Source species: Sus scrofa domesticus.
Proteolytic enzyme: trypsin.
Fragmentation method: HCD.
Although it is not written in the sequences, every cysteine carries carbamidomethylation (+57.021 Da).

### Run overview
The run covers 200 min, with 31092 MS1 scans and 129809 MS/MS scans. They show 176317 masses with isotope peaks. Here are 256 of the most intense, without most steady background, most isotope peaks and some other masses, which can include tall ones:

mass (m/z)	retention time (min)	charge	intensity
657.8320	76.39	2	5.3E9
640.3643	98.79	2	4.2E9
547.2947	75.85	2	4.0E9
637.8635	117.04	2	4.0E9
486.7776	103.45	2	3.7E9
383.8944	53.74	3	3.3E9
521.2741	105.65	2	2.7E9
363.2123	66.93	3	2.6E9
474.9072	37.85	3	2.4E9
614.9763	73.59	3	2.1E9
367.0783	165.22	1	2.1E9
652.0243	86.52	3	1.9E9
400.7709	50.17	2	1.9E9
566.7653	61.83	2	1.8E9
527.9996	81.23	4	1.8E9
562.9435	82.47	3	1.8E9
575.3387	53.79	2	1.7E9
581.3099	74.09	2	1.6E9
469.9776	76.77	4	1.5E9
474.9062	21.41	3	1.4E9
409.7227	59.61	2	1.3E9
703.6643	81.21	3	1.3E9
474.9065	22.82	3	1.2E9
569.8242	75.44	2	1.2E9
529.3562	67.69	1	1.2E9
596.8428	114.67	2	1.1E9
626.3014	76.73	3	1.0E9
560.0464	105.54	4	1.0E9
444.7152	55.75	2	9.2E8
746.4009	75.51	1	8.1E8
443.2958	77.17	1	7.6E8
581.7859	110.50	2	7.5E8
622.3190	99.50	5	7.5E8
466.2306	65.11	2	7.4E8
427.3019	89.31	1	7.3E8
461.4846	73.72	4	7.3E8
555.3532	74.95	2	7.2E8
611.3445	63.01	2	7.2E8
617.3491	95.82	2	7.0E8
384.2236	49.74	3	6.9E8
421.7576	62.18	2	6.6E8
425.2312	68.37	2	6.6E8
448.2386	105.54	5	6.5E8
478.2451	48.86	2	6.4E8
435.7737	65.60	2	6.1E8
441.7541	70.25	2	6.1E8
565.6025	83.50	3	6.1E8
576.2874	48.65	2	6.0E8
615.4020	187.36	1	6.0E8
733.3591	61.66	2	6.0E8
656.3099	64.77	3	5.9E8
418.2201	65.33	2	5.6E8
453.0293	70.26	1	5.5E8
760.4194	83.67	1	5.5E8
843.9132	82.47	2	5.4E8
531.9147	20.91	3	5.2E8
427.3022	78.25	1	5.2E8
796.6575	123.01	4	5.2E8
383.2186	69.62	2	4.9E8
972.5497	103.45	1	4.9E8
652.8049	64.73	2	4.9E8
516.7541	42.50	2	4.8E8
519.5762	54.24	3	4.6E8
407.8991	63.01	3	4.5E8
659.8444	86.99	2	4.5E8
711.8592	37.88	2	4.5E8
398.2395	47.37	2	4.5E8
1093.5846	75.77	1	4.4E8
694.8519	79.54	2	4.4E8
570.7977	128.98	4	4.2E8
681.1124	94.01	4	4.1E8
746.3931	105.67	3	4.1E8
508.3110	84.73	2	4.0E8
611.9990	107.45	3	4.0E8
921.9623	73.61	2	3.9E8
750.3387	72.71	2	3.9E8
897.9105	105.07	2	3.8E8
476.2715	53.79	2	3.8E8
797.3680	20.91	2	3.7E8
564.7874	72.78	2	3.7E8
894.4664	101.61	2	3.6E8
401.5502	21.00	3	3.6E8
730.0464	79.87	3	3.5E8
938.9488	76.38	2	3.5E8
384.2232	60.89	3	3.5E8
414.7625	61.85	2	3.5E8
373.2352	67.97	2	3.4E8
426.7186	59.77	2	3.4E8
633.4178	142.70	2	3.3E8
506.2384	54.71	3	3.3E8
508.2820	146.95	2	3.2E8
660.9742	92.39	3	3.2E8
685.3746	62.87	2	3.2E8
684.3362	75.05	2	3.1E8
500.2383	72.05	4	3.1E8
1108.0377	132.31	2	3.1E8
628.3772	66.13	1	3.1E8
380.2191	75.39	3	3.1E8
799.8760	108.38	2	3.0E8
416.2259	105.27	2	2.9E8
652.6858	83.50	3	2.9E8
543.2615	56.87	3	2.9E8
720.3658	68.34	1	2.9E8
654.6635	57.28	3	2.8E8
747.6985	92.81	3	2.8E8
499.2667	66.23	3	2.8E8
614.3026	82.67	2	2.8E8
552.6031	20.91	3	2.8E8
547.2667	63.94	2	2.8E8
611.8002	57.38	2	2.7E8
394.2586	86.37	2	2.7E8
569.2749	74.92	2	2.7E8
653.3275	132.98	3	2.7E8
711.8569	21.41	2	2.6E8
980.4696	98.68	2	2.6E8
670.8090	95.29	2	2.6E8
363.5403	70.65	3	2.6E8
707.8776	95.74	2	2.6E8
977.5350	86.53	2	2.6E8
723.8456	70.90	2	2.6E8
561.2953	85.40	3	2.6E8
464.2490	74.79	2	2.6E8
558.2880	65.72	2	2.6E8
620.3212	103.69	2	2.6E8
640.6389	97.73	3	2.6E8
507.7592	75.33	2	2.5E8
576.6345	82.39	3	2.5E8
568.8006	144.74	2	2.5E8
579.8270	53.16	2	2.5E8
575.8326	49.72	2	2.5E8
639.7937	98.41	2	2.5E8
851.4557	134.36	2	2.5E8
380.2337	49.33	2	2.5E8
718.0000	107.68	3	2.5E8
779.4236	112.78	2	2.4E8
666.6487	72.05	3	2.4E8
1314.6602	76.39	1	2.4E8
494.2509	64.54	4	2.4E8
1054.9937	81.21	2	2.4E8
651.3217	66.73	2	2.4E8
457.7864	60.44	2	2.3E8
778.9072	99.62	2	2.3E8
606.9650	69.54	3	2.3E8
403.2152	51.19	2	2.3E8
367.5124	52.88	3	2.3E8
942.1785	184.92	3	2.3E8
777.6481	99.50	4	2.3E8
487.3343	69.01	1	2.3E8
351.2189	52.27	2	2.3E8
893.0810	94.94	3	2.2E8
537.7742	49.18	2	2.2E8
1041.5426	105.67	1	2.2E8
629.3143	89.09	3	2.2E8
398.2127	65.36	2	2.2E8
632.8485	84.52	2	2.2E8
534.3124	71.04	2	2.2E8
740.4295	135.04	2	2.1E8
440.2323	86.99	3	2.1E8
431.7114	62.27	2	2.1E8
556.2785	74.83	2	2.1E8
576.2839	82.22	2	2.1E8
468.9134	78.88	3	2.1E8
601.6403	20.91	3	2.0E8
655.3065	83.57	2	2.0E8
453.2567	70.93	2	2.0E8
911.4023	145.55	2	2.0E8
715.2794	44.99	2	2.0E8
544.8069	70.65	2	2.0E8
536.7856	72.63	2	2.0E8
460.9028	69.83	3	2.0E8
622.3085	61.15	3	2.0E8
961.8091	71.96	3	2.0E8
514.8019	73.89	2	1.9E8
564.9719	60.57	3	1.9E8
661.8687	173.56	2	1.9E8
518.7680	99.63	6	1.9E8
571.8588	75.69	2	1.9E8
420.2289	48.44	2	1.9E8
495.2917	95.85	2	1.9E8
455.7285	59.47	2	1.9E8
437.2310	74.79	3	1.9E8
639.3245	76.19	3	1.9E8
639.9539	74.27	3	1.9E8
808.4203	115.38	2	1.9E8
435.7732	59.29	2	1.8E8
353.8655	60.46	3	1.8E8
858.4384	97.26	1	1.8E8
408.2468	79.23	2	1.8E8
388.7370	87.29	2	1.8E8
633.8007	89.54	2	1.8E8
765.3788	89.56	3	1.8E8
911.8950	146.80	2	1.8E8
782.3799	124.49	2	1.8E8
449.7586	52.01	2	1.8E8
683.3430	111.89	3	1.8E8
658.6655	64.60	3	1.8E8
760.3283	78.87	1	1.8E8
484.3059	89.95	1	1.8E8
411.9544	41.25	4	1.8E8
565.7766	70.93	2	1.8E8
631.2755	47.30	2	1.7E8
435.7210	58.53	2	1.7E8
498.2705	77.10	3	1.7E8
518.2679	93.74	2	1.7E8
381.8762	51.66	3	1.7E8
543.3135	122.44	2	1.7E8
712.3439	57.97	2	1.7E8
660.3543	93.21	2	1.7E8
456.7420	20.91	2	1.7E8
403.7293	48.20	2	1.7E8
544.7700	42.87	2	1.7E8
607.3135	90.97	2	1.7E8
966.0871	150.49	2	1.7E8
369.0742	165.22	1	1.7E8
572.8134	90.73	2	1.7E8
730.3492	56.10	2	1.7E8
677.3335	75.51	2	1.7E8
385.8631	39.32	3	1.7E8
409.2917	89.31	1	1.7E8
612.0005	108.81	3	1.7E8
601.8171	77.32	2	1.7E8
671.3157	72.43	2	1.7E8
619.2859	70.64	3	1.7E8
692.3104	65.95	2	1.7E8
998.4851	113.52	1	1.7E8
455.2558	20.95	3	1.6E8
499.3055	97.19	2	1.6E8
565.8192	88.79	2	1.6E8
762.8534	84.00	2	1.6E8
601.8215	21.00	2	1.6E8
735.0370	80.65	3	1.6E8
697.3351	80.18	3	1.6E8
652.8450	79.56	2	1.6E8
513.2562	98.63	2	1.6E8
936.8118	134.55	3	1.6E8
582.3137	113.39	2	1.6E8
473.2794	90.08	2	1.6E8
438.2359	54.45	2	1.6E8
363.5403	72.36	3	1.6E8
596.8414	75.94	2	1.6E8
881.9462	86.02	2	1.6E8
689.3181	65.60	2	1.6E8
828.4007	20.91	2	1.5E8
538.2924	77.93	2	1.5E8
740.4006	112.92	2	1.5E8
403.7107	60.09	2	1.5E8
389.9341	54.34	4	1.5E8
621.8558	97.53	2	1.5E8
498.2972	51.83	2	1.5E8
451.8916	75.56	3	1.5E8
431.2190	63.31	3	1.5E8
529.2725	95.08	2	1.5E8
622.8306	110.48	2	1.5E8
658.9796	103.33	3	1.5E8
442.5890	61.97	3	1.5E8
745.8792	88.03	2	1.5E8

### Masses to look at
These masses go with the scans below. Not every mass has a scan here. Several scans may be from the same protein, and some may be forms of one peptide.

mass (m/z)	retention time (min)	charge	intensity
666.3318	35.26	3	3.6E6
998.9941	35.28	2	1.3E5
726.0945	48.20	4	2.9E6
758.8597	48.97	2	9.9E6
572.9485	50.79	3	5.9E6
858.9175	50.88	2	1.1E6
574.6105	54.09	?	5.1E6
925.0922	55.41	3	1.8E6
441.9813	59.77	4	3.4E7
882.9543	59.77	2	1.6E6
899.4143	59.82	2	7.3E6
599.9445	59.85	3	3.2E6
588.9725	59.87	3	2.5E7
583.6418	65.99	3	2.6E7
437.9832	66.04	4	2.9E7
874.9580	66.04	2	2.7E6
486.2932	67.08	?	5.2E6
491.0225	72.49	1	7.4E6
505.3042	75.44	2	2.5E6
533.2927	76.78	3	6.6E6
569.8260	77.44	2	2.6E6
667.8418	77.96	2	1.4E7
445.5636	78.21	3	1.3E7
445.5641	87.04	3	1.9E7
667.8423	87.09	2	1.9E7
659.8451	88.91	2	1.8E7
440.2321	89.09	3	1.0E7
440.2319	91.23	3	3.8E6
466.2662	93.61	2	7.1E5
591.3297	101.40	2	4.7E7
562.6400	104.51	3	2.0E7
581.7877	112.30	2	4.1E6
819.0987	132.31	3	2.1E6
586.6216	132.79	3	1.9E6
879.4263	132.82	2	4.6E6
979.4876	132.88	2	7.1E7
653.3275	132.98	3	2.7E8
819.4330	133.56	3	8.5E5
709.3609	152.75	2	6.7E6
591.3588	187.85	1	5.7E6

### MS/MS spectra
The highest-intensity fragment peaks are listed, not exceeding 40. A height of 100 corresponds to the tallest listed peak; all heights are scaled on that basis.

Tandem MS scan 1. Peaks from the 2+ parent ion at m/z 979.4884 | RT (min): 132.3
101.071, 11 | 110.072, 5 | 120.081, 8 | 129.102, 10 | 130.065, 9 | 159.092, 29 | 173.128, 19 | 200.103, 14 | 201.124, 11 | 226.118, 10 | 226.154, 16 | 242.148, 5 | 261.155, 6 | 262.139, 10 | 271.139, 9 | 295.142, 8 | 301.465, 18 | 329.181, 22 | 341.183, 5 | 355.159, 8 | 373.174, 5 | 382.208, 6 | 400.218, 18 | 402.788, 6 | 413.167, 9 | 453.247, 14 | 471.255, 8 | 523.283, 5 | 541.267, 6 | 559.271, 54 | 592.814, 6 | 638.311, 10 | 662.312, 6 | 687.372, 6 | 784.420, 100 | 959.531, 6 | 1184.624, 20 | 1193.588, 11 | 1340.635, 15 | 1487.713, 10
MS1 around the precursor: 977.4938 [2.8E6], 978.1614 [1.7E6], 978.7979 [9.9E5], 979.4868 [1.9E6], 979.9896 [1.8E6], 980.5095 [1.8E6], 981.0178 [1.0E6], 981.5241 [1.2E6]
Peak annotations: y2 (262.139) | y5 (559.271) | y6 (687.372) | y7 (784.420) | y10 (1193.588) | y12 (1487.713) | b2 (201.124) | b3 (329.181) | b4 (400.218) | b5 (471.255) | y1-H2O (129.102) | y3-H2O (373.174) | y11-NH3^2 (662.312) | b4-H2O (382.208) | b5-H2O (453.247) | a2 (173.128) | int(QA) (200.103) | int(PK) (226.154) | int(IQ) (242.148) | int(QAA) (271.139) | int(FF) (295.142) | int(DPK) (341.183) | int(PAED) (413.167) | int(PKPAE) (523.283) | int(PKPAED) (638.311) | imm. Q (101.071) | imm. F (120.081)
Candidate peptides:
1. SIQAAFFFFDPKPAEDK (prob. 99%)

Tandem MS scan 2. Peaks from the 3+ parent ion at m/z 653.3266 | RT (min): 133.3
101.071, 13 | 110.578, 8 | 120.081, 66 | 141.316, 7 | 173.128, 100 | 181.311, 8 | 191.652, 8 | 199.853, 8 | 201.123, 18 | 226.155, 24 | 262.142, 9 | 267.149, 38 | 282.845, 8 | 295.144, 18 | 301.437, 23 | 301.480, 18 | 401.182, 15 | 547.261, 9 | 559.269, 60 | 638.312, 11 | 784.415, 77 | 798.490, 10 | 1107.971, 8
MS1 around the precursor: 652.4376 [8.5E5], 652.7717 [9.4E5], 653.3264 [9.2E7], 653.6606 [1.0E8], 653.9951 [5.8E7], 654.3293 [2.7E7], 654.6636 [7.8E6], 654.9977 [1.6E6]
Same neutral mass as scan 1, in a different charge state. The peaks in common include scan 1's b2, y2, y5 and y7.
Peak annotations: y2 (262.142) | y5 (559.269) | y7 (784.415) | b2 (201.123) | a2 (173.128) | int(PK) (226.155) | int(FF-CO) (267.149) | int(FF) (295.144) | int(PKPAED) (638.312) | imm. Q (101.071) | imm. F (120.081)
Candidate peptides:
1. SIQAAFFFFDPKPAEDK (prob. 90%)

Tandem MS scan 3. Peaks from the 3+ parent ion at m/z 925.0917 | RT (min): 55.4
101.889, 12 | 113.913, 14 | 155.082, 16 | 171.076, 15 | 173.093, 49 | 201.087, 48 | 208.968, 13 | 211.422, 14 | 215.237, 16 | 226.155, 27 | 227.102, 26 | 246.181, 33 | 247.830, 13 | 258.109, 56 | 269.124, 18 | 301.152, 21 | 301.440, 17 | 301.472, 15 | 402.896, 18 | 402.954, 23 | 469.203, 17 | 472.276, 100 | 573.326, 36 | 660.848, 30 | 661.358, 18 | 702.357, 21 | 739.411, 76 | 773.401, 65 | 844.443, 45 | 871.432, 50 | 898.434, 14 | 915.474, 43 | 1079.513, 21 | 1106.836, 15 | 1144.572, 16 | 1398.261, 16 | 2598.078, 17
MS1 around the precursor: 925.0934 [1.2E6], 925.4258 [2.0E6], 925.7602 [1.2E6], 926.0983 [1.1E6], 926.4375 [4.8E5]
Peak annotations: y2 (246.181) | y4 (472.276) | y5 (573.326) | y6 (702.357) | y7 (773.401) | y8 (844.443) | y9 (915.474) | y11 (1144.572) | y16^2 (871.432) | y20^2 (1079.513) | b2 (201.087) | b3 (258.109) | y9-NH3 (898.434) | b6-H2O (469.203) | a2 (173.093) | int(PK) (226.155) | int(PE) (227.102) | int(TQA) (301.152)
Candidate peptides:
1. AEGAGTEEEGTPKENETQAAAETPEVK (prob. 90%)

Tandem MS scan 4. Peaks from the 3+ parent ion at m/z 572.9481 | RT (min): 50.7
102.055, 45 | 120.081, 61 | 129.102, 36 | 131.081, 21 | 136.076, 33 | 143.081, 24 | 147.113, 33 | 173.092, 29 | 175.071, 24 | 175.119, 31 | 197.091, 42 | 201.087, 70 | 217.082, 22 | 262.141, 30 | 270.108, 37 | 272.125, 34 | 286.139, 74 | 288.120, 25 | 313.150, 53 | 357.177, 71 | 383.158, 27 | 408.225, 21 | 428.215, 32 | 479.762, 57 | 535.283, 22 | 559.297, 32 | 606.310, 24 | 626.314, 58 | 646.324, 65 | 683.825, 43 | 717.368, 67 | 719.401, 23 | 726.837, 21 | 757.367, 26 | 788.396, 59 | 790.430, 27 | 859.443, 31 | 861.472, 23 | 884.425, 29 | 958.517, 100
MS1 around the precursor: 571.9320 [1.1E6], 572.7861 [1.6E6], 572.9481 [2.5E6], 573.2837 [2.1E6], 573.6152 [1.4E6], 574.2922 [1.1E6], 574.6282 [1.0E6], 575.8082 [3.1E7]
Peak annotations: y1 (147.113) | y2 (262.141) | y5 (606.310) | y6 (719.401) | y7 (790.430) | y8 (861.472) | y9 (958.517) | y9^2 (479.762) | b3 (288.120) | y1-H2O (129.102) | y10-H2O^2 (535.283) | b3-H2O (270.108) | a2 (131.081) | int(AEA) (272.125) | imm. E (102.055)
Candidate peptides:
1. ASEAEAAEPAALTKDDK (prob. 99%)

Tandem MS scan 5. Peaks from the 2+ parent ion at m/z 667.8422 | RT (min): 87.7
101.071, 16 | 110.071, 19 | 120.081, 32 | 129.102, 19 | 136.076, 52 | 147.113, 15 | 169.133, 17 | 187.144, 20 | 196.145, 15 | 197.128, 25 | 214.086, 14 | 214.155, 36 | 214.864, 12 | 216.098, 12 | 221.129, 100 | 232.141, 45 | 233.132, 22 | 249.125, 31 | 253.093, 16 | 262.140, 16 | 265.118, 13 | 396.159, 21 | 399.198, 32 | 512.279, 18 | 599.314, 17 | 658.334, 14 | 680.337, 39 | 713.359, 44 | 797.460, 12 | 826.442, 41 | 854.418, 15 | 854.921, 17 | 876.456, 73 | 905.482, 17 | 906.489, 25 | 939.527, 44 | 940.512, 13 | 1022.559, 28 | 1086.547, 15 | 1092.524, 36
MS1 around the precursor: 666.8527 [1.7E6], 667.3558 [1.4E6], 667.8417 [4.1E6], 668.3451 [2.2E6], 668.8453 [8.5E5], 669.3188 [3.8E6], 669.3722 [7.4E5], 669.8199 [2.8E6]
Peak annotations: y1 (147.113) | y2 (262.140) | y3 (399.198) | y4 (512.279) | y5 (599.314) | y6 (713.359) | y7 (826.442) | y8 (939.527) | b2 (249.125) | b3 (396.159) | y1-H2O (129.102) | y9-CH4SO (1022.559) | a2 (221.129) | int(HD) (253.093) | imm. H (110.071) | imm. F (120.081)
Candidate peptides:
1. TFM(+15.99)LINSLHDK (prob. 99%)

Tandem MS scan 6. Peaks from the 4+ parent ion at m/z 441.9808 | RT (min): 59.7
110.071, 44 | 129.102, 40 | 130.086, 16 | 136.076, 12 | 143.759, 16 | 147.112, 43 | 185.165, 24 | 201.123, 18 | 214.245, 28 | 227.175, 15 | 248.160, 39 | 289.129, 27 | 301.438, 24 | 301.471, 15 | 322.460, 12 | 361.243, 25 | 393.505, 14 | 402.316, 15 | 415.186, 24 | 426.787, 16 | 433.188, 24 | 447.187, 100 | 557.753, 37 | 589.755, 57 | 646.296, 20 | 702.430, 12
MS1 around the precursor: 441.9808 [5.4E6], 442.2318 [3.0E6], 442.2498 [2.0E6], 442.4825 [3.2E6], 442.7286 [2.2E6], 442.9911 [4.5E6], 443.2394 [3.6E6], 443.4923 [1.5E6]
Peak annotations: y1 (147.112) | y2 (248.160) | y3 (361.243) | y6 (702.430) | b7^2 (447.187) | b10^2 (589.755) | b10^3 (393.505) | b11^2 (646.296) | y1-H2O (129.102) | y1-NH3 (130.086) | int(LL) (227.175) | imm. H (110.071)
Candidate peptides:
1. HEM(+15.99)GREHVADLLLTK (prob. 98%)

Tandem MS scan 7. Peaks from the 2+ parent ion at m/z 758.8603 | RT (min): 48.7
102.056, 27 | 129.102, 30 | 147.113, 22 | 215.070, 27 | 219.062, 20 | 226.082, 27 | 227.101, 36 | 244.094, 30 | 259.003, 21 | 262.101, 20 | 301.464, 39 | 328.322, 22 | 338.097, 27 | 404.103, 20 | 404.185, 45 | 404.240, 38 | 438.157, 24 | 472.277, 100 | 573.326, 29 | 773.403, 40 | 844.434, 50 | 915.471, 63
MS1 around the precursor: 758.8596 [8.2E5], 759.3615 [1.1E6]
Against scan 3, the neutral mass is about 1256.55 Da lighter. Recurring here: that scan's y4, y5, y7, y8 and y9.
Peak annotations: y1 (147.113) | y4 (472.277) | y5 (573.326) | y7 (773.403) | y8 (844.434) | y9 (915.471) | b2 (244.094) | y1-H2O (129.102) | b2-H2O (226.082) | a1 (102.056) | int(PE) (227.101)
Candidate peptides:
1. ENETQAAAETPEVK (prob. 99%)

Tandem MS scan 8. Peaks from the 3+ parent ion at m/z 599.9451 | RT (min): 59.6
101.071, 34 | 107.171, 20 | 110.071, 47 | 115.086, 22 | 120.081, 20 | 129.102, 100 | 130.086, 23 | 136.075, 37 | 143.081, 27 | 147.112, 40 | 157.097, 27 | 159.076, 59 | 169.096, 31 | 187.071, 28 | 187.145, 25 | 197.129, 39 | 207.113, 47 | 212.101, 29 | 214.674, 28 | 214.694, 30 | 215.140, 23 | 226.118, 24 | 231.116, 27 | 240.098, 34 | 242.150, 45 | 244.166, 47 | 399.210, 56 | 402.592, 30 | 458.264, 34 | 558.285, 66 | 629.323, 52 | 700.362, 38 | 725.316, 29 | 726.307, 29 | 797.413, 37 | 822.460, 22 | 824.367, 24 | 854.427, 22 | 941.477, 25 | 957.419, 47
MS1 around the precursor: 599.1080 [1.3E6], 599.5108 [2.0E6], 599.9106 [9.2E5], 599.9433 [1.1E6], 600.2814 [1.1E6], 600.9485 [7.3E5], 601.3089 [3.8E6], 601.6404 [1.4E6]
Peak annotations: y1 (147.112) | y2 (244.166) | y6 (558.285) | y7 (629.323) | y8 (700.362) | y9 (797.413) | y9^2 (399.210) | y10 (854.427) | b2 (187.071) | y1-H2O (129.102) | y1-NH3 (130.086) | a2 (159.076) | int(GPA) (226.118) | imm. Q (101.071)
Candidate peptides:
1. DAEQEAAAASGPAAGGEAPK (prob. 90%)

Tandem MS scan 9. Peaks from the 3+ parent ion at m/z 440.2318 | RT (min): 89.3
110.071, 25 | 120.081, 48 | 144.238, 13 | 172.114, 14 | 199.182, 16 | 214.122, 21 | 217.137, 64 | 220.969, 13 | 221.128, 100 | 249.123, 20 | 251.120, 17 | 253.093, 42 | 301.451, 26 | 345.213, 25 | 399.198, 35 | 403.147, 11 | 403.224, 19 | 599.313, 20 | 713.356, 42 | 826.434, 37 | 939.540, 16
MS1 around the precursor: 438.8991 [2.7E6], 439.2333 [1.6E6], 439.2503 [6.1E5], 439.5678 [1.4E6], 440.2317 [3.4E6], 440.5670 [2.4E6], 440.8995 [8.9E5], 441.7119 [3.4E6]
Relative to scan 5, this peptide measures about 16.00 Da lighter. Recurring here: that scan's b2, y3, y5, y6 and y7.
Peak annotations: y3 (399.198) | y5 (599.313) | y6 (713.356) | y7 (826.434) | b2 (249.123) | a2 (221.128) | int(HD) (253.093) | imm. H (110.071) | imm. F (120.081)
Candidate peptides:
1. TFMLINSLHDK (prob. 99%)

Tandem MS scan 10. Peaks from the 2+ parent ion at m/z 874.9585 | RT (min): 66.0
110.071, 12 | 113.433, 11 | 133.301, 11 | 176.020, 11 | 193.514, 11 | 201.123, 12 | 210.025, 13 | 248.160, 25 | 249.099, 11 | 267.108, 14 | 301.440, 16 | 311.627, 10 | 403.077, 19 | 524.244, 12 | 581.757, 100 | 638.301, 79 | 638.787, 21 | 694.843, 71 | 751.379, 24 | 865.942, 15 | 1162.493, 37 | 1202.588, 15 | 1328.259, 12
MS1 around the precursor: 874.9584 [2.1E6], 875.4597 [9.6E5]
Compared with scan 6, this peptide measures about 15.99 Da lighter. Recurring here: scan 6's y2. Moved by the same mass, divided by the ion's charge: scan 6's b10^2 to 581.757, b11^2 to 638.301.
Peak annotations: y2 (248.160) | b2 (267.108) | b9^2 (524.244) | b10 (1162.493) | b10^2 (581.757) | b11^2 (638.301) | b12^2 (694.843) | b13^2 (751.379) | b2-H2O (249.099) | precursor-H2O^2 (865.942) | imm. H (110.071)
Candidate peptides:
1. HEMGREHVADLLLTK (prob. 90%)

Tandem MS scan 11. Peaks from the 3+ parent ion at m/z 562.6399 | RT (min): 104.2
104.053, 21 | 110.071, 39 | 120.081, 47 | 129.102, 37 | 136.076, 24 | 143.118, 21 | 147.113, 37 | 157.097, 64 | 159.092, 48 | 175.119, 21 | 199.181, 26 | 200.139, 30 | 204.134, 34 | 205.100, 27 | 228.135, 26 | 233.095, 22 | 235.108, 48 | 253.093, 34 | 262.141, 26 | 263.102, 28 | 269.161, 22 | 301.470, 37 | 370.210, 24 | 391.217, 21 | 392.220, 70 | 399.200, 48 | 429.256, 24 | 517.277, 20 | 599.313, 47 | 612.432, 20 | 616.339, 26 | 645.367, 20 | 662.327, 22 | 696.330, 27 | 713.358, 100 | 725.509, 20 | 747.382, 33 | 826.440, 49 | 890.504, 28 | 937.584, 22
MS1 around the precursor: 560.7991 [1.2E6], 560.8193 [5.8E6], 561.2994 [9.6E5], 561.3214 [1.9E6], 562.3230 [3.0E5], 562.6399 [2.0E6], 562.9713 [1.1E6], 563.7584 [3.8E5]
Compared with scan 9, the neutral mass is about 367.22 Da heavier. Recurring here: scan 9's y3, y5, y6 and y7. Moved by the same mass: that scan's b2 to 616.339 (b5 here).
Peak annotations: y1 (147.113) | y2 (262.141) | y3 (399.200) | y5 (599.313) | y6 (713.358) | y7 (826.440) | b5 (616.339) | b6 (747.382) | y1-H2O (129.102) | y6-NH3 (696.330) | imm. M (104.053) | imm. H (110.071) | imm. F (120.081)
Candidate peptides:
1. (+43.01)-VPKTFMLINSLHDK (prob. 85%)

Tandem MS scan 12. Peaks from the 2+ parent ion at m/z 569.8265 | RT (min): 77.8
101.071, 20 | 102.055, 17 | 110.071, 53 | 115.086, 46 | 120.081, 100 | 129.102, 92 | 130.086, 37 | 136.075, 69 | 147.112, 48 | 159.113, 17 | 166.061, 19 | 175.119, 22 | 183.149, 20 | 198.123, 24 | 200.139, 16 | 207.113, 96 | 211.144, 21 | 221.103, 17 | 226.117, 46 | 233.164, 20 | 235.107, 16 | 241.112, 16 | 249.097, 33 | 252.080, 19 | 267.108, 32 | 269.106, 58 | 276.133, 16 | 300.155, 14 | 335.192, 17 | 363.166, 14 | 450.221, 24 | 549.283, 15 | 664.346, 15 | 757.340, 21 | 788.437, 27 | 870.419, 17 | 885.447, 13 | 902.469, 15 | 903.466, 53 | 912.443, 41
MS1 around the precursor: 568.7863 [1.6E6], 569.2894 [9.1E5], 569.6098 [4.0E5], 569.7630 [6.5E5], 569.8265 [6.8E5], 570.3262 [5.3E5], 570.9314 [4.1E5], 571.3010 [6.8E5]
Peak annotations: y1 (147.112) | b2 (267.108) | y1-H2O (129.102) | y1-NH3 (130.086) | b2-H2O (249.097) | a1 (102.055) | imm. H (110.071)
Candidate peptides:
1. EHVADLLLTK (prob. 60%)

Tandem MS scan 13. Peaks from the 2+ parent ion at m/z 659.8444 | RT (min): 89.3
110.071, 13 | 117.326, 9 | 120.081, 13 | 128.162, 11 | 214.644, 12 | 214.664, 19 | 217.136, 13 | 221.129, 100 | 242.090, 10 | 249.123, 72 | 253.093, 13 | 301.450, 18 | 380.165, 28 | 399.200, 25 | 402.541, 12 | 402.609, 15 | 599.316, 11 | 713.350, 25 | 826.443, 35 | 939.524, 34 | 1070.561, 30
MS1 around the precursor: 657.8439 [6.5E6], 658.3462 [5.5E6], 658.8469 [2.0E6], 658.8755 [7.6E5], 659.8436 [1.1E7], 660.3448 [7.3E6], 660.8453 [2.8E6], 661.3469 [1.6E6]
Same neutral mass as scan 9, in a different charge state and at about the same time. Recurring here: that scan's b2, y3, y5, y6 and y7.
Peak annotations: y3 (399.200) | y5 (599.316) | y6 (713.350) | y7 (826.443) | y8 (939.524) | y9 (1070.561) | b2 (249.123) | b3 (380.165) | a2 (221.129) | int(HD) (253.093) | imm. H (110.071) | imm. F (120.081)
Candidate peptides:
1. TFMLINSLHDK (prob. 99%)

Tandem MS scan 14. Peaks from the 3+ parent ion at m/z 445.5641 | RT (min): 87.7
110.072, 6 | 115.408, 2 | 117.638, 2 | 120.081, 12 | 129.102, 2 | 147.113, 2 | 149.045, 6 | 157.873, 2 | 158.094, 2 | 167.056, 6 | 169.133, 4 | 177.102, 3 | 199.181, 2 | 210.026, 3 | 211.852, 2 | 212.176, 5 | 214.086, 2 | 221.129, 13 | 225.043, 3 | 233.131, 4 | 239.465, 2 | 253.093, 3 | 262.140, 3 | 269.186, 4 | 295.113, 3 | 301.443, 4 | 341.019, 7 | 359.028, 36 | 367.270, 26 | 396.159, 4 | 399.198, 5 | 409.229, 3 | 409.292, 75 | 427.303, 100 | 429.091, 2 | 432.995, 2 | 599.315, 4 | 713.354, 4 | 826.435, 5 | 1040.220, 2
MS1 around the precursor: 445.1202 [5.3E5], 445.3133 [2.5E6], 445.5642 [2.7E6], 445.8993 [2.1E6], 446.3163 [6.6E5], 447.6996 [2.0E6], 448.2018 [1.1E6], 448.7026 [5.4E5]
Same neutral mass as scan 5, at another charge and at about the same time. The peaks in common include that scan's b3, y1, y2, y3, y5, y6 and y7.
Peak annotations: y1 (147.113) | y2 (262.140) | y3 (399.198) | y5 (599.315) | y6 (713.354) | y7 (826.435) | b3 (396.159) | y1-H2O (129.102) | a2 (221.129) | imm. H (110.072) | imm. F (120.081)
Candidate peptides:
1. TFM(+15.99)LINSLHDK (prob. 99%)

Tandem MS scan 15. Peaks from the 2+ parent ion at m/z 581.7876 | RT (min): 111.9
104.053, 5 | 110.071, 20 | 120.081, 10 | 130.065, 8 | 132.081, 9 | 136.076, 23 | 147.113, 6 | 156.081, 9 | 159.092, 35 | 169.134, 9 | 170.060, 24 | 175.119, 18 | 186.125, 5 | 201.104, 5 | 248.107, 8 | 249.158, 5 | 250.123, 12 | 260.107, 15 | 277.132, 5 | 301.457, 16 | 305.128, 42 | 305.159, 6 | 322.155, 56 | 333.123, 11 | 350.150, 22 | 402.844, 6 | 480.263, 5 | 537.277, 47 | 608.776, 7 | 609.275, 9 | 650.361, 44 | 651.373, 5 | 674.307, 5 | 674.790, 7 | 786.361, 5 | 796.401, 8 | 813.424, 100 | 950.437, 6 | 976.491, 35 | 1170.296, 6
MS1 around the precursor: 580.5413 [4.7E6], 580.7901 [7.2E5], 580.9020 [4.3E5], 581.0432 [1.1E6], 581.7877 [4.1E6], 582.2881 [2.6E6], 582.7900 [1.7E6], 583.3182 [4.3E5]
Peak annotations: y1 (175.119) | y5 (537.277) | y6 (650.361) | y7 (813.424) | y8 (976.491) | b2 (350.150) | y2-NH3 (305.159) | y7-NH3 (796.401) | a2 (322.155) | imm. F (120.081) | imm. Y (136.076) | imm. W (159.092)
Candidate peptides:
1. WYYIGSAFR (prob. 99%)

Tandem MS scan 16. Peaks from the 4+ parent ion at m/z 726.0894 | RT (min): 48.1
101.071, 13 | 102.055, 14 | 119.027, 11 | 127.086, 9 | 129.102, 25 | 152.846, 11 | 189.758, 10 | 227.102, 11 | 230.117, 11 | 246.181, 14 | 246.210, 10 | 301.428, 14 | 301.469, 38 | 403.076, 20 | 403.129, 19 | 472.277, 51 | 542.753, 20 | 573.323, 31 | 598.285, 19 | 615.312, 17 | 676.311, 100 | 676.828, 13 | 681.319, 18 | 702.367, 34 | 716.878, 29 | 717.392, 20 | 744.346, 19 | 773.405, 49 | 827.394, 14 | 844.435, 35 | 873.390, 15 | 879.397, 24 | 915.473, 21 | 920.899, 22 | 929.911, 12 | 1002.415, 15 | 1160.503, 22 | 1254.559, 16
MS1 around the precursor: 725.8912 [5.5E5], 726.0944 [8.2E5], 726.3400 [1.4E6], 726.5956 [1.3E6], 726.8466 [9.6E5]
Compared with scan 3, the neutral mass is about 128.08 Da heavier. Recurring here: that scan's y2, y4, y5, y6, y7, y8 and y9.
Peak annotations: y2 (246.181) | y4 (472.277) | y5 (573.323) | y6 (702.367) | y7 (773.405) | y8 (844.435) | y9 (915.473) | y26^4 (676.311) | b7 (615.312) | b8 (744.346) | b9 (873.390) | b12 (1160.503) | b17^2 (879.397) | b18^2 (929.911) | y1-H2O (129.102) | b7-NH3 (598.285) | b18-H2O^2 (920.899) | int(PE) (227.102) | imm. Q (101.071) | imm. E (102.055)
Candidate peptides:
1. KAEGAGTEEEGTPKENETQAAAETPEVK (prob. 90%)

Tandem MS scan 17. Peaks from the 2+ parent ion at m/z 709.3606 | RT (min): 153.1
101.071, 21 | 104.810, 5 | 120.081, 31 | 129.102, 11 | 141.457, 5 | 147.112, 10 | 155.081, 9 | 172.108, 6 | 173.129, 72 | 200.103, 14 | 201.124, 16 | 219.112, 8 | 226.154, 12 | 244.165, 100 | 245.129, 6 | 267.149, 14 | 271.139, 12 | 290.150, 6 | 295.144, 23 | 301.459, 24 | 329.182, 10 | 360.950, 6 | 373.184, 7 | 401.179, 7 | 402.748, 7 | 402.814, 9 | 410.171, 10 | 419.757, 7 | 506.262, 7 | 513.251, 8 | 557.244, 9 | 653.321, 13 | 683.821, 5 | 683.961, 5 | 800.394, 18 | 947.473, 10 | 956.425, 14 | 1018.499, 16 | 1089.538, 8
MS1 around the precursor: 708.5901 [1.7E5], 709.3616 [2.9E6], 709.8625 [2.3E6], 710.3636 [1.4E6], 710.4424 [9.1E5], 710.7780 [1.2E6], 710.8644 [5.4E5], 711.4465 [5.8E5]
Against scan 1, this peptide measures about 540.26 Da lighter. The peaks in common include that scan's b2 and b3. Shifted by that mass: scan 1's y6 to 147.112 (y1 here), y7 to 244.165 (y2 here), y10 to 653.321 (y5 here), y12 to 947.473 (y7 here).
Peak annotations: y1 (147.112) | y2 (244.165) | y4 (506.262) | y5 (653.321) | y6 (800.394) | y7 (947.473) | y8 (1018.499) | y9 (1089.538) | b2 (201.124) | b3 (329.182) | y1-H2O (129.102) | y2-H2O (226.154) | a2 (173.129) | int(QA-CO) (172.108) | int(QA) (200.103) | int(AF) (219.112) | int(FF-CO) (267.149) | int(QAA) (271.139) | int(AAF) (290.150) | int(FF) (295.144) | int(FFD) (410.171) | int(AFFF) (513.251) | imm. Q (101.071) | imm. F (120.081)
Candidate peptides:
1. SIQAAFFFFDPK (prob. 99%)

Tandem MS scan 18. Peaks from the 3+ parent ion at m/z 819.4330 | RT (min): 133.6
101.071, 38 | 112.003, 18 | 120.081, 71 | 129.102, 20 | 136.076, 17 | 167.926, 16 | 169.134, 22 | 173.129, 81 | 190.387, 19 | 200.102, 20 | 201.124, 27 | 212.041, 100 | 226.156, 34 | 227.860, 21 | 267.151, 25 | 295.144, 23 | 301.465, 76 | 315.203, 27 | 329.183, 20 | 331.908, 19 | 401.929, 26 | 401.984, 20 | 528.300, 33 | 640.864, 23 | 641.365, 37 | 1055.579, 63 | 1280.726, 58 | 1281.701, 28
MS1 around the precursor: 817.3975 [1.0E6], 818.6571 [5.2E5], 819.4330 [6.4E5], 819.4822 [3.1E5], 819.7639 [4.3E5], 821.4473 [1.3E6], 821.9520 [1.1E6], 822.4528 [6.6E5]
Peak annotations: y9 (1055.579) | y9^2 (528.300) | y11 (1280.726) | y11^2 (640.864) | b2 (201.124) | b3 (329.183) | a2 (173.129) | imm. Q (101.071) | imm. F (120.081) | y11^2 M+1 (641.365)
Candidate peptides:
1. SIQAAFFFFDPKPAEDKINLR with an M+2 precursor (prob. 60%)

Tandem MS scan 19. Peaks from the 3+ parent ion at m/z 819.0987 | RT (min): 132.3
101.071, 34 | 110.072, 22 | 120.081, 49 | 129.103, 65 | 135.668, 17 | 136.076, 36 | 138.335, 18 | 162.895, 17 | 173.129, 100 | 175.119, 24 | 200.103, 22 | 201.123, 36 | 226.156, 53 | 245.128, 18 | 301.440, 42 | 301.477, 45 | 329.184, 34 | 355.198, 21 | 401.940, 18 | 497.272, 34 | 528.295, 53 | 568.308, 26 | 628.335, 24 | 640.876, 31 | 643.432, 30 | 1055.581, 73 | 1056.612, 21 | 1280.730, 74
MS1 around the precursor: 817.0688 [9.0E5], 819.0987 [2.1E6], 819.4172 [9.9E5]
Peak annotations: y1 (175.119) | y5 (643.432) | y9 (1055.581) | y9^2 (528.295) | y11 (1280.730) | y11^2 (640.876) | b2 (201.123) | b3 (329.184) | a2 (173.129) | int(QA) (200.103) | int(PK) (226.156) | imm. Q (101.071) | imm. F (120.081)
Candidate peptides:
1. SIQAAFFFFDPKPAEDKINLR with an M+1 precursor (prob. 90%)

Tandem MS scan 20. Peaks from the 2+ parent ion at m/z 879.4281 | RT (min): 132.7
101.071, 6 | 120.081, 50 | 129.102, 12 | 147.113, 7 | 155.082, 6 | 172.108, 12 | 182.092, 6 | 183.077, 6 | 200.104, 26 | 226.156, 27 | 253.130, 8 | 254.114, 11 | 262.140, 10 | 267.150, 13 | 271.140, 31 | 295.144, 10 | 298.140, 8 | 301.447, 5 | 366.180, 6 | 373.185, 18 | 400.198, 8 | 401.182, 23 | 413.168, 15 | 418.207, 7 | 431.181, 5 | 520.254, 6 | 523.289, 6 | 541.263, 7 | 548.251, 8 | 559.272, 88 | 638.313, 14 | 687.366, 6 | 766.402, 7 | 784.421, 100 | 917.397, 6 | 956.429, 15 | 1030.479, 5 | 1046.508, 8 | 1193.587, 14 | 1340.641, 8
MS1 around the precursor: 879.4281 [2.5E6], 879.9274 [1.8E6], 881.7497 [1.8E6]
Against scan 2, this peptide measures about 200.12 Da lighter. Recurring here: that scan's y2, y5 and y7.
Peak annotations: y1 (147.113) | y2 (262.140) | y5 (559.272) | y6 (687.366) | y7 (784.421) | y9 (1046.508) | y10 (1193.587) | y11 (1340.641) | b2 (200.104) | b3 (271.140) | b4 (418.207) | y1-H2O (129.102) | y5-H2O (541.263) | y7-H2O (766.402) | b2-H2O (182.092) | b2-NH3 (183.077) | b3-H2O (253.130) | b3-NH3 (254.114) | b4-H2O (400.198) | b4-NH3 (401.182) | b5-NH3 (548.251) | b8-H2O (956.429) | a1 (101.071) | a2 (172.108) | int(PK) (226.156) | int(FF-CO) (267.150) | int(FF) (295.144) | int(PAE) (298.140) | int(AFF) (366.180) | int(PAED) (413.168) | int(PKPAE) (523.289) | int(PKPAED) (638.313) | imm. F (120.081)
Candidate peptides:
1. QAAFFFFDPKPAEDK (prob. 99%)

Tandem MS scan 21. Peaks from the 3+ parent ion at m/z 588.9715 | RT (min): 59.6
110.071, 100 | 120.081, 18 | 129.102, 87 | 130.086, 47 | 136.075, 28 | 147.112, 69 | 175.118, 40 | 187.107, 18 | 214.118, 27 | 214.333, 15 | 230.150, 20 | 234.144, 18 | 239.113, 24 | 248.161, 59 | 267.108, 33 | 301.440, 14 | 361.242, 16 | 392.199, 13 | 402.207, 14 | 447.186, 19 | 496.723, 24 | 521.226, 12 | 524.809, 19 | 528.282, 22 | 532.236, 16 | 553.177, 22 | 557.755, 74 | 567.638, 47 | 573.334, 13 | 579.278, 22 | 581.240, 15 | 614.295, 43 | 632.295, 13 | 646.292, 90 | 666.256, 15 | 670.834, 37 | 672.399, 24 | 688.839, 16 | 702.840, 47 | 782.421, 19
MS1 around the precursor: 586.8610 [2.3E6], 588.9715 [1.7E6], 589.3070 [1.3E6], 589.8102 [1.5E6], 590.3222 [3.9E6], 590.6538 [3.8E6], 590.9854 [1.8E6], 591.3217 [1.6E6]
Same neutral mass as scan 6, in a different charge state and at about the same time. The peaks in common include scan 6's b7^2, b11^2, y1, y2 and y3.
Peak annotations: y1 (147.112) | y2 (248.161) | y3 (361.242) | b2 (267.108) | b7^2 (447.186) | b8^2 (496.723) | b9^2 (532.236) | b11^2 (646.292) | b12^2 (702.840) | y1-H2O (129.102) | y1-NH3 (130.086) | y2-H2O (230.150) | b10-NH3^2 (581.240) | a2 (239.113) | precursor-CH4SO^3 (567.638) | imm. H (110.071)
Candidate peptides:
1. HEM(+15.99)GREHVADLLLTK (prob. 98%)

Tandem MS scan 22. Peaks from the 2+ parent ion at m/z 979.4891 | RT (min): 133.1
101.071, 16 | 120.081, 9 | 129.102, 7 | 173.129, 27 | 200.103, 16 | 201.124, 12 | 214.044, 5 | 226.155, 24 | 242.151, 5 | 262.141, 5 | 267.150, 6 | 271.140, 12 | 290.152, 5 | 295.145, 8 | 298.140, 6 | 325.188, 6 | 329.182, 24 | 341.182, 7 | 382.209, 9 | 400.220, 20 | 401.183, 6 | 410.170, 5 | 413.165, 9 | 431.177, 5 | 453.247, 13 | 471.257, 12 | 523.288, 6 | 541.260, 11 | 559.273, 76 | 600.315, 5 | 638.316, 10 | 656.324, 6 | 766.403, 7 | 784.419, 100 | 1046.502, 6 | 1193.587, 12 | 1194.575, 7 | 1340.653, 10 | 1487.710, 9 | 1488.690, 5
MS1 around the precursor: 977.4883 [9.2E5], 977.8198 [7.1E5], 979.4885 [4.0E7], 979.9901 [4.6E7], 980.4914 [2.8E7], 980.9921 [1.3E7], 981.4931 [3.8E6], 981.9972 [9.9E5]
The same precursor as scan 1. Shared peaks include that scan's b3, b4, b5, y2, y5, y7, y10 and y12.
Peak annotations: y2 (262.141) | y5 (559.273) | y7 (784.419) | y10 (1193.587) | y11 (1340.653) | y12 (1487.710) | b2 (201.124) | b3 (329.182) | b4 (400.220) | b5 (471.257) | y1-H2O (129.102) | y5-H2O (541.260) | y7-H2O (766.403) | b4-H2O (382.209) | b5-H2O (453.247) | b6-H2O (600.315) | a2 (173.129) | int(QA) (200.103) | int(PK) (226.155) | int(IQ) (242.151) | int(FF-CO) (267.150) | int(QAA) (271.140) | int(AAF) (290.152) | int(FF) (295.145) | int(PAE) (298.140) | int(DPK) (341.182) | int(FFD) (410.170) | int(PAED) (413.165) | int(PKPAE) (523.288) | int(PKPAED) (638.316) | imm. Q (101.071) | imm. F (120.081)
Candidate peptides:
1. SIQAAFFFFDPKPAEDK (prob. 99%)

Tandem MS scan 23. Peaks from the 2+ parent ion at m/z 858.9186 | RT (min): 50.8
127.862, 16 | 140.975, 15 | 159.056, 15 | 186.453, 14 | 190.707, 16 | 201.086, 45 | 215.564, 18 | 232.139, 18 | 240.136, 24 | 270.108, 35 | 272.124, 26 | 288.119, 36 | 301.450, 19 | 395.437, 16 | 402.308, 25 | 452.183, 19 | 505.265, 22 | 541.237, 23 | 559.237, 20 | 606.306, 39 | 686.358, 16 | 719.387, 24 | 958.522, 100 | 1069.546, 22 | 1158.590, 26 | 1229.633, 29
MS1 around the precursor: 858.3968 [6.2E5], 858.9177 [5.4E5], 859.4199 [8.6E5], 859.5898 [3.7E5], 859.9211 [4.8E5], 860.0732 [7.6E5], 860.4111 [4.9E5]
Same neutral mass as scan 4, in a different charge state and at about the same time. The peaks in common include scan 4's b3, y5, y6 and y9.
Peak annotations: y4 (505.265) | y5 (606.306) | y6 (719.387) | y9 (958.522) | y11 (1158.590) | y12 (1229.633) | b3 (288.119) | b6 (559.237) | y10-H2O (1069.546) | b3-H2O (270.108) | int(EA) (201.086) | int(PAA) (240.136) | int(AEA) (272.124)
Candidate peptides:
1. ASEAEAAEPAALTKDDK (prob. 90%)

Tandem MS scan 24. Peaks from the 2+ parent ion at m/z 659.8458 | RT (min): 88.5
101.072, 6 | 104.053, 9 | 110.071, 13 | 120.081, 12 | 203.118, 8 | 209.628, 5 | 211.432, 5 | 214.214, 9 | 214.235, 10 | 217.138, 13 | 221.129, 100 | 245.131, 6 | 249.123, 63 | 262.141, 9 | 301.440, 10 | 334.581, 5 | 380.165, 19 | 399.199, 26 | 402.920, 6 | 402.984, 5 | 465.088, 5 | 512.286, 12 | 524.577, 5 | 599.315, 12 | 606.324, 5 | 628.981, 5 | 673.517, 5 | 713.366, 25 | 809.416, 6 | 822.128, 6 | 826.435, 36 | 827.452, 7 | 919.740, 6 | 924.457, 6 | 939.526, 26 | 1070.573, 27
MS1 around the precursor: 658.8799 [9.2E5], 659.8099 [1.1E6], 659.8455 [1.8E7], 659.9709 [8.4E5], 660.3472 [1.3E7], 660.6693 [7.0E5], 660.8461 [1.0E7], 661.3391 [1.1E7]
The same precursor as scan 13. Shared peaks include scan 13's b2, b3, y3, y5, y6, y7, y8 and y9.
Peak annotations: y2 (262.141) | y3 (399.199) | y4 (512.286) | y5 (599.315) | y6 (713.366) | y7 (826.435) | y8 (939.526) | y9 (1070.573) | b2 (249.123) | b3 (380.165) | b5 (606.324) | y7-NH3 (809.416) | a2 (221.129) | int(ML-CO) (217.138) | int(ML) (245.131) | imm. M (104.053) | imm. H (110.071) | imm. F (120.081)
Candidate peptides:
1. TFMLINSLHDK (prob. 99%)

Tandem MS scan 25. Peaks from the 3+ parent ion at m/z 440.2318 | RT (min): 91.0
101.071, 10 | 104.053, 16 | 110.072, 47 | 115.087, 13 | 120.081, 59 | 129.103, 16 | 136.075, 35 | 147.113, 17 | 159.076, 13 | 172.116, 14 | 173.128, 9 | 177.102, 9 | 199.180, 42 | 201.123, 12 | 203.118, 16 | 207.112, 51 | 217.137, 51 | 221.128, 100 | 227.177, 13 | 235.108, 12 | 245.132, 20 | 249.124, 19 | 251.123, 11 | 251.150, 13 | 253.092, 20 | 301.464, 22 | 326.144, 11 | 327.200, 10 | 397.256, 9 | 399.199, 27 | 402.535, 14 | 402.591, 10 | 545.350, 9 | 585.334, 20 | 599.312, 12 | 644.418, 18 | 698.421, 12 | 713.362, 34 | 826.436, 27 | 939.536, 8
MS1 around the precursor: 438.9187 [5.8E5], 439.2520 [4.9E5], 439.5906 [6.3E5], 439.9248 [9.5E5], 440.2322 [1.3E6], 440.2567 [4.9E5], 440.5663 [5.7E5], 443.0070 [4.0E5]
Same precursor as scan 9, but 2 min later. Recurring here: scan 9's b2, y3, y5, y6 and y7.
Peak annotations: y1 (147.113) | y3 (399.199) | y5 (599.312) | y6 (713.362) | y7 (826.436) | y8 (939.536) | b2 (249.124) | y1-H2O (129.103) | a2 (221.128) | int(SL-CO) (173.128) | int(LI-CO) (199.180) | int(SL) (201.123) | int(ML-CO) (217.137) | int(LI) (227.177) | int(ML) (245.132) | int(LH) (251.150) | int(HD) (253.092) | imm. M (104.053) | imm. H (110.072) | imm. F (120.081)
Candidate peptides:
1. TFMLINSLHDK (prob. 99%)

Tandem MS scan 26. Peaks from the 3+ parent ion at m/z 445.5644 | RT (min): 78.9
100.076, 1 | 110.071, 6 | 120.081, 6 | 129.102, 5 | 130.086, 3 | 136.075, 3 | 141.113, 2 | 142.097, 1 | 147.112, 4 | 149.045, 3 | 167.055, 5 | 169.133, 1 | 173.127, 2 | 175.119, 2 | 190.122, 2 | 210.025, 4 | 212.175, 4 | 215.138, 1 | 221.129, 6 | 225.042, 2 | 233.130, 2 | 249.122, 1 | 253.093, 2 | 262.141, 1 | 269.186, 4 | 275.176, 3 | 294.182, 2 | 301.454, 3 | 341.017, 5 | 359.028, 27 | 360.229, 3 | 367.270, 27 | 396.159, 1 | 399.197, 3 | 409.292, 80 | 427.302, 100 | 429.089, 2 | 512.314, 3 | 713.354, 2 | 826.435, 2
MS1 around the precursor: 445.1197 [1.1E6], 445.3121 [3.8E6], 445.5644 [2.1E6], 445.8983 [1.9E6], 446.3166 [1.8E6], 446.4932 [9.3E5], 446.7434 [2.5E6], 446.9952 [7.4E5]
The same precursor as scan 14, but 9 min earlier. Shared peaks include that scan's b3, y1, y2, y3, y6 and y7.
Peak annotations: y1 (147.112) | y2 (262.141) | y3 (399.197) | y6 (713.354) | y7 (826.435) | b2 (249.122) | b3 (396.159) | y1-H2O (129.102) | y1-NH3 (130.086) | a2 (221.129) | imm. H (110.071) | imm. F (120.081)
Candidate peptides:
1. TFM(+15.99)LINSLHDK (prob. 90%)

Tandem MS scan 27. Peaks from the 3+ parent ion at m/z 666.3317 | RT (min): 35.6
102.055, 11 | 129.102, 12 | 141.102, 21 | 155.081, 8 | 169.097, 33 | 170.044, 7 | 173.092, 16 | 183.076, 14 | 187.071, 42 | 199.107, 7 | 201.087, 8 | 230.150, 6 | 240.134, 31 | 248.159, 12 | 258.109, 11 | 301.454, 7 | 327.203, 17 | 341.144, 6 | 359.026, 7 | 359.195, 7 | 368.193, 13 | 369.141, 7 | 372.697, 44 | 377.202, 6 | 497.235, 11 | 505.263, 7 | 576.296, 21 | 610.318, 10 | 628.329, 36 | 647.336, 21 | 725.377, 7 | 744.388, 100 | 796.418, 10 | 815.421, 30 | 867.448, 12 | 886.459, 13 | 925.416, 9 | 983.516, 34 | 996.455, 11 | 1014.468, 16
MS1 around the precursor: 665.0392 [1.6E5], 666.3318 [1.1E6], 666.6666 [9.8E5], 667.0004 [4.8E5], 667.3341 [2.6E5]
Peak annotations: y2 (248.159) | y3 (377.202) | y4 (505.263) | y5 (576.296) | y6 (647.336) | y7 (744.388) | y7^2 (372.697) | y8 (815.421) | y9 (886.459) | y10 (983.516) | b2 (201.087) | b3 (258.109) | b10 (1014.468) | y1-H2O (129.102) | y2-H2O (230.150) | y3-H2O (359.195) | b2-H2O (183.076) | b4-H2O (369.141) | b9-H2O (925.416) | b10-H2O (996.455) | a1 (102.055) | a2 (173.092) | int(AP-CO) (141.102) | int(AP) (169.097) | int(GE) (187.071) | int(PT) (199.107) | int(APA) (240.134) | int(PTK) (327.203) | int(PAAQ) (368.193) | int(PAAQE) (497.235) | int(PTKTEA) (628.329)
Candidate peptides:
1. EAGEPTKTEAPAAPAAQETK (prob. 99%)

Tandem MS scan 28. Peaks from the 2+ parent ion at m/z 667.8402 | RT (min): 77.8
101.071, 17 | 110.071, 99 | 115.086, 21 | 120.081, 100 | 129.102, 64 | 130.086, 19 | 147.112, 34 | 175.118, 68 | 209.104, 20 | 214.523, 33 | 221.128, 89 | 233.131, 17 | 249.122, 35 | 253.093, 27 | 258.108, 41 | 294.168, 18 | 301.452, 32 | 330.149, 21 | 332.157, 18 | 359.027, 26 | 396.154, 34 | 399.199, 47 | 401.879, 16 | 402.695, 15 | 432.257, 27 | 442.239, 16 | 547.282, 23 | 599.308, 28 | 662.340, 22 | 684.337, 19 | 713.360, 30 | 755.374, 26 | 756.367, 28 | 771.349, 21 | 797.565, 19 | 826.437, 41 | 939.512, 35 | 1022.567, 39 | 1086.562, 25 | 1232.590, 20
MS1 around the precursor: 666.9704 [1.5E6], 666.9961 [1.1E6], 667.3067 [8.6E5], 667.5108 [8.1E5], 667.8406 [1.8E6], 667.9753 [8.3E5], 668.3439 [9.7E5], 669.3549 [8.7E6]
Same precursor as scan 5, but 10 min earlier. Shared peaks include that scan's b2, b3, y1, y3, y5, y6, y7 and y8.
Peak annotations: y1 (147.112) | y3 (399.199) | y5 (599.308) | y6 (713.360) | y7 (826.437) | y8 (939.512) | y9 (1086.562) | b2 (249.122) | b3 (396.154) | y1-H2O (129.102) | y1-NH3 (130.086) | b3-CH4SO (332.157) | a2 (221.128) | int(HD) (253.093) | imm. H (110.071) | imm. F (120.081)
Candidate peptides:
1. TFM(+15.99)LINSLHDK (prob. 99%)
Probably mixed in: AADAMAHVAGFTVAHDVSAR, 3+, precursor 666.33. Ions: y1 (175.118) | b3 (258.108) | y4 (432.257) | y5 (547.282) | y6 (684.337) | y7 (755.374)

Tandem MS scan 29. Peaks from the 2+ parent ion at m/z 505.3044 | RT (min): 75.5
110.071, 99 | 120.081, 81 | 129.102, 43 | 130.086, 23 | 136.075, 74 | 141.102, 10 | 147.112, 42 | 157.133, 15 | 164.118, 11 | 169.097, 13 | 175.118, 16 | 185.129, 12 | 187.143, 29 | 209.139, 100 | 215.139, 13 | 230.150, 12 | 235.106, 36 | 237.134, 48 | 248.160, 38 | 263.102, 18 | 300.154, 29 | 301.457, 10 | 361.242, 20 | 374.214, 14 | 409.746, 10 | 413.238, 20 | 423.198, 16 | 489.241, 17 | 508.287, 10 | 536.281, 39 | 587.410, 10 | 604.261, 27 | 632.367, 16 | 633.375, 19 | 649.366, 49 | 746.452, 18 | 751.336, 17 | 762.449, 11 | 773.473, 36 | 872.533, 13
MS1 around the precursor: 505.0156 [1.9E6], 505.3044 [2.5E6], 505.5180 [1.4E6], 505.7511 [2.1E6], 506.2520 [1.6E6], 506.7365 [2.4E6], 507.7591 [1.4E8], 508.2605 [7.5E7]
Against scan 21, the neutral mass is about 755.30 Da lighter. The peaks in common include scan 21's y1, y2 and y3.
Peak annotations: y1 (147.112) | y2 (248.160) | y3 (361.242) | y5 (587.410) | y7 (773.473) | y8 (872.533) | b2 (237.134) | b4 (423.198) | b5 (536.281) | b6 (649.366) | b7 (762.449) | y1-H2O (129.102) | y1-NH3 (130.086) | y2-H2O (230.150) | a2 (209.139) | a5 (508.287) | int(LT-CO) (187.143) | int(LT) (215.139) | int(ADL) (300.154) | int(ADLL) (413.238) | imm. H (110.071)
Candidate peptides:
1. HVADLLLTK (prob. 99%)

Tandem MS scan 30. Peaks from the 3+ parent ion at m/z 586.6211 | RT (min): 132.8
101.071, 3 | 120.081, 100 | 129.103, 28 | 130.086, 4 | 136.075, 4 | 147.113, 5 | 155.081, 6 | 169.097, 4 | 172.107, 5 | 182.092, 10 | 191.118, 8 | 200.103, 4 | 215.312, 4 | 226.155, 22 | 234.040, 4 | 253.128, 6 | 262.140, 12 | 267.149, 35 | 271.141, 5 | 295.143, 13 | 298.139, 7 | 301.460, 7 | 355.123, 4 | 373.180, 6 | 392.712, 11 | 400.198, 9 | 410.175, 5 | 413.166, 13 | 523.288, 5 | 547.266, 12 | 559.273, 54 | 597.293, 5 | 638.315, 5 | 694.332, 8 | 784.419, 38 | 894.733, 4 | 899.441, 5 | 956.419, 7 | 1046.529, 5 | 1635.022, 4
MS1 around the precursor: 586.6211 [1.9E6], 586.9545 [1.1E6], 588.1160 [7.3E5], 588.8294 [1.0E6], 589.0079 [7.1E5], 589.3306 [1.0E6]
The same neutral mass as scan 20, in a different charge state and at about the same time. Recurring here: that scan's b2, b3, y1, y2, y5, y7 and y9.
Peak annotations: y1 (147.113) | y2 (262.140) | y5 (559.273) | y7 (784.419) | y7^2 (392.712) | y8 (899.441) | y9 (1046.529) | y10^2 (597.293) | b2 (200.103) | b3 (271.141) | y1-H2O (129.103) | y1-NH3 (130.086) | b2-H2O (182.092) | b3-H2O (253.128) | b4-H2O (400.198) | b5-H2O (547.266) | b6-H2O (694.332) | b8-H2O (956.419) | a1 (101.071) | a2 (172.107) | int(PA) (169.097) | int(PK) (226.155) | int(FF-CO) (267.149) | int(FF) (295.143) | int(PAE) (298.139) | int(FFD) (410.175) | int(PAED) (413.166) | int(PKPAE) (523.288) | int(PKPAED) (638.315) | imm. F (120.081)
Candidate peptides:
1. QAAFFFFDPKPAEDK (prob. 99%)

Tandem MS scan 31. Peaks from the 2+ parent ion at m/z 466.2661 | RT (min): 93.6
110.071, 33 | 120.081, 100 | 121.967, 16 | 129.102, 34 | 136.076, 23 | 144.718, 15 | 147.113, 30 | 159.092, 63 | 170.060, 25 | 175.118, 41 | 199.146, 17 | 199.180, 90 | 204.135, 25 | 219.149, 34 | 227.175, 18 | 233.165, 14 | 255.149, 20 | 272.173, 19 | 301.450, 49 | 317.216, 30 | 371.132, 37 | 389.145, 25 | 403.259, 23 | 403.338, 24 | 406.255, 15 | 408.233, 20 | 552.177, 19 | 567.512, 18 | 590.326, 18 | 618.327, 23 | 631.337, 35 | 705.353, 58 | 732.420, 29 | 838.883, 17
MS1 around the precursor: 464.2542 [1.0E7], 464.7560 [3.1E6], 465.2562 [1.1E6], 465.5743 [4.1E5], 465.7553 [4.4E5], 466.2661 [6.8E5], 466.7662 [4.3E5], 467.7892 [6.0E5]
Peak annotations: y1 (147.113) | y2 (204.135) | y3 (317.216) | y5 (590.326) | y6 (705.353) | b2 (227.175) | y1-H2O (129.102) | a2 (199.180) | int(DSW-H2O) (371.132) | int(DSW) (389.145) | imm. W (159.092)
Candidate peptides:
1. LIDSWLGK (prob. 99%)

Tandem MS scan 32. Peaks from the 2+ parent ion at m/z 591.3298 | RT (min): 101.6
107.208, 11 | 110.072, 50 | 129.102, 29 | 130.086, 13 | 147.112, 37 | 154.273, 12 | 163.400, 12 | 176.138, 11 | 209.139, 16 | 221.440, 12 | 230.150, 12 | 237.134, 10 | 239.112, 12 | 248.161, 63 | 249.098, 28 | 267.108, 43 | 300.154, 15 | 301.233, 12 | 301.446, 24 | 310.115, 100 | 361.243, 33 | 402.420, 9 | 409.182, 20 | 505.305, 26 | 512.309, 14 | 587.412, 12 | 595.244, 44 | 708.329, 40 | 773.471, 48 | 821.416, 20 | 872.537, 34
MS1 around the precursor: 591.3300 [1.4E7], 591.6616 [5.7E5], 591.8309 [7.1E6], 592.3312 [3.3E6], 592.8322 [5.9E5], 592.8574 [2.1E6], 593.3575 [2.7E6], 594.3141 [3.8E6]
Compared with scan 29, the neutral mass is about 172.05 Da heavier. Shared peaks include that scan's y1, y2, y3, y5, y7 and y8. Moved by the same mass: scan 29's b2 to 409.182 (b3 here), b4 to 595.244 (b5 here), b5 to 708.329 (b6 here), b6 to 821.416 (b7 here).
Peak annotations: y1 (147.112) | y2 (248.161) | y3 (361.243) | y5 (587.412) | y7 (773.471) | y8 (872.537) | y9^2 (505.305) | b2 (310.115) | b3 (409.182) | b5 (595.244) | b6 (708.329) | b7 (821.416) | y1-H2O (129.102) | y1-NH3 (130.086) | y2-H2O (230.150) | int(HV-CO) (209.139) | int(HV) (237.134) | int(ADL) (300.154) | imm. H (110.072)
Candidate peptides:
1. (+43.01)-EHVADLLLTK (prob. 90%)

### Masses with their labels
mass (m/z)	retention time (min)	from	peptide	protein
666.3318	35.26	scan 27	EAGEPTKTEAPAAPAAQETK	BASP1
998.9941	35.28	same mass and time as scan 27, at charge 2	EAGEPTKTEAPAAPAAQETK	BASP1
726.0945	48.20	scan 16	KAEGAGTEEEGTPKENETQAAAETPEVK	BASP1
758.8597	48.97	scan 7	ENETQAAAETPEVK	BASP1
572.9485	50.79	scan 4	ASEAEAAEPAALTKDDK	BASP1
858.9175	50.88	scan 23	ASEAEAAEPAALTKDDK	BASP1
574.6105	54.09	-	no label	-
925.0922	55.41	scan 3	AEGAGTEEEGTPKENETQAAAETPEVK	BASP1
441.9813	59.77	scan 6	HEM(+15.99)GREHVADLLLTK	Alpha-1-acid glycoprotein (A0A480W4S2)
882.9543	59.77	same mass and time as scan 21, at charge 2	HEM(+15.99)GREHVADLLLTK	Alpha-1-acid glycoprotein (A0A480W4S2)
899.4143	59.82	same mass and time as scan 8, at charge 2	DAEQEAAAASGPAAGGEAPK	BASP1
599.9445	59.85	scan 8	DAEQEAAAASGPAAGGEAPK	BASP1
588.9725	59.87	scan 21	HEM(+15.99)GREHVADLLLTK	Alpha-1-acid glycoprotein (A0A480W4S2)
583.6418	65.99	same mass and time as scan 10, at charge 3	HEMGREHVADLLLTK	Alpha-1-acid glycoprotein (A0A480W4S2)
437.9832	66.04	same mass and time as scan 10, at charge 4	HEMGREHVADLLLTK	Alpha-1-acid glycoprotein (A0A480W4S2)
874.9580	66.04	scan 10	HEMGREHVADLLLTK	Alpha-1-acid glycoprotein (A0A480W4S2)
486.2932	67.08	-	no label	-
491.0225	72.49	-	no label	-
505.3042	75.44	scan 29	HVADLLLTK	Alpha-1-acid glycoprotein (A0A480W4S2)
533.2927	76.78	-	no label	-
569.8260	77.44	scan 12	EHVADLLLTK (uncertain)	Alpha-1-acid glycoprotein (A0A480W4S2), if the peptide is right
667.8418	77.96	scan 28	TFM(+15.99)LINSLHDK	Alpha-1-acid glycoprotein (A0A480W4S2)
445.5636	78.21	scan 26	TFM(+15.99)LINSLHDK	Alpha-1-acid glycoprotein (A0A480W4S2)
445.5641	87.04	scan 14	TFM(+15.99)LINSLHDK	Alpha-1-acid glycoprotein (A0A480W4S2)
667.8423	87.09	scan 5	TFM(+15.99)LINSLHDK	Alpha-1-acid glycoprotein (A0A480W4S2)
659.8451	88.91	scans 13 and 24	TFMLINSLHDK	Alpha-1-acid glycoprotein (A0A480W4S2)
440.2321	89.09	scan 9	TFMLINSLHDK	Alpha-1-acid glycoprotein (A0A480W4S2)
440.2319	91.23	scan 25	TFMLINSLHDK	Alpha-1-acid glycoprotein (A0A480W4S2)
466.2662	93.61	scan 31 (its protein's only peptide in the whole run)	LIDSWLGK	RECQL (rests on one peptide)
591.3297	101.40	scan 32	(+43.01)-EHVADLLLTK	Alpha-1-acid glycoprotein (A0A480W4S2)
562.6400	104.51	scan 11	(+43.01)-VPKTFMLINSLHDK	Alpha-1-acid glycoprotein (A0A480W4S2)
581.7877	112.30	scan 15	WYYIGSAFR	Alpha-1-acid glycoprotein (A0A480W4S2)
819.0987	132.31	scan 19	SIQAAFFFFDPKPAEDKINLR with an M+1 precursor	Alpha-1-acid glycoprotein (A0A480W4S2)
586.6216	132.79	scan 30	QAAFFFFDPKPAEDK	Alpha-1-acid glycoprotein (A0A480W4S2)
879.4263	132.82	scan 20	QAAFFFFDPKPAEDK	Alpha-1-acid glycoprotein (A0A480W4S2)
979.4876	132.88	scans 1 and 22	SIQAAFFFFDPKPAEDK	Alpha-1-acid glycoprotein (A0A480W4S2)
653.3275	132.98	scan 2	SIQAAFFFFDPKPAEDK	Alpha-1-acid glycoprotein (A0A480W4S2)
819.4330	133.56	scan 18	SIQAAFFFFDPKPAEDKINLR with an M+2 precursor (uncertain)	Alpha-1-acid glycoprotein (A0A480W4S2), if the peptide is right
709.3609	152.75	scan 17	SIQAAFFFFDPK	Alpha-1-acid glycoprotein (A0A480W4S2)
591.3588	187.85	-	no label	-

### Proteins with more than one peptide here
- Scans 1, 2, 5, 6, 9, 10, 11, 13, 14, 15, 17, 19, 20, 21, 22, 24, 25, 26, 28, 29, 30 and 32: 10 peptides of Alpha-1-acid glycoprotein (A0A480W4S2). These scans cover residues 43-51, 61-81 and 109-137 of its 203 residues. Scans 12 and 18 may belong here too.
- Scans 3, 4, 7, 8, 16, 23 and 27: 6 peptides of Brain abundant membrane attached signal protein 1 (BASP1, A0A8D0PSH7). These scans cover residues 25-52, 106-142 and 145-164 of its 228 residues.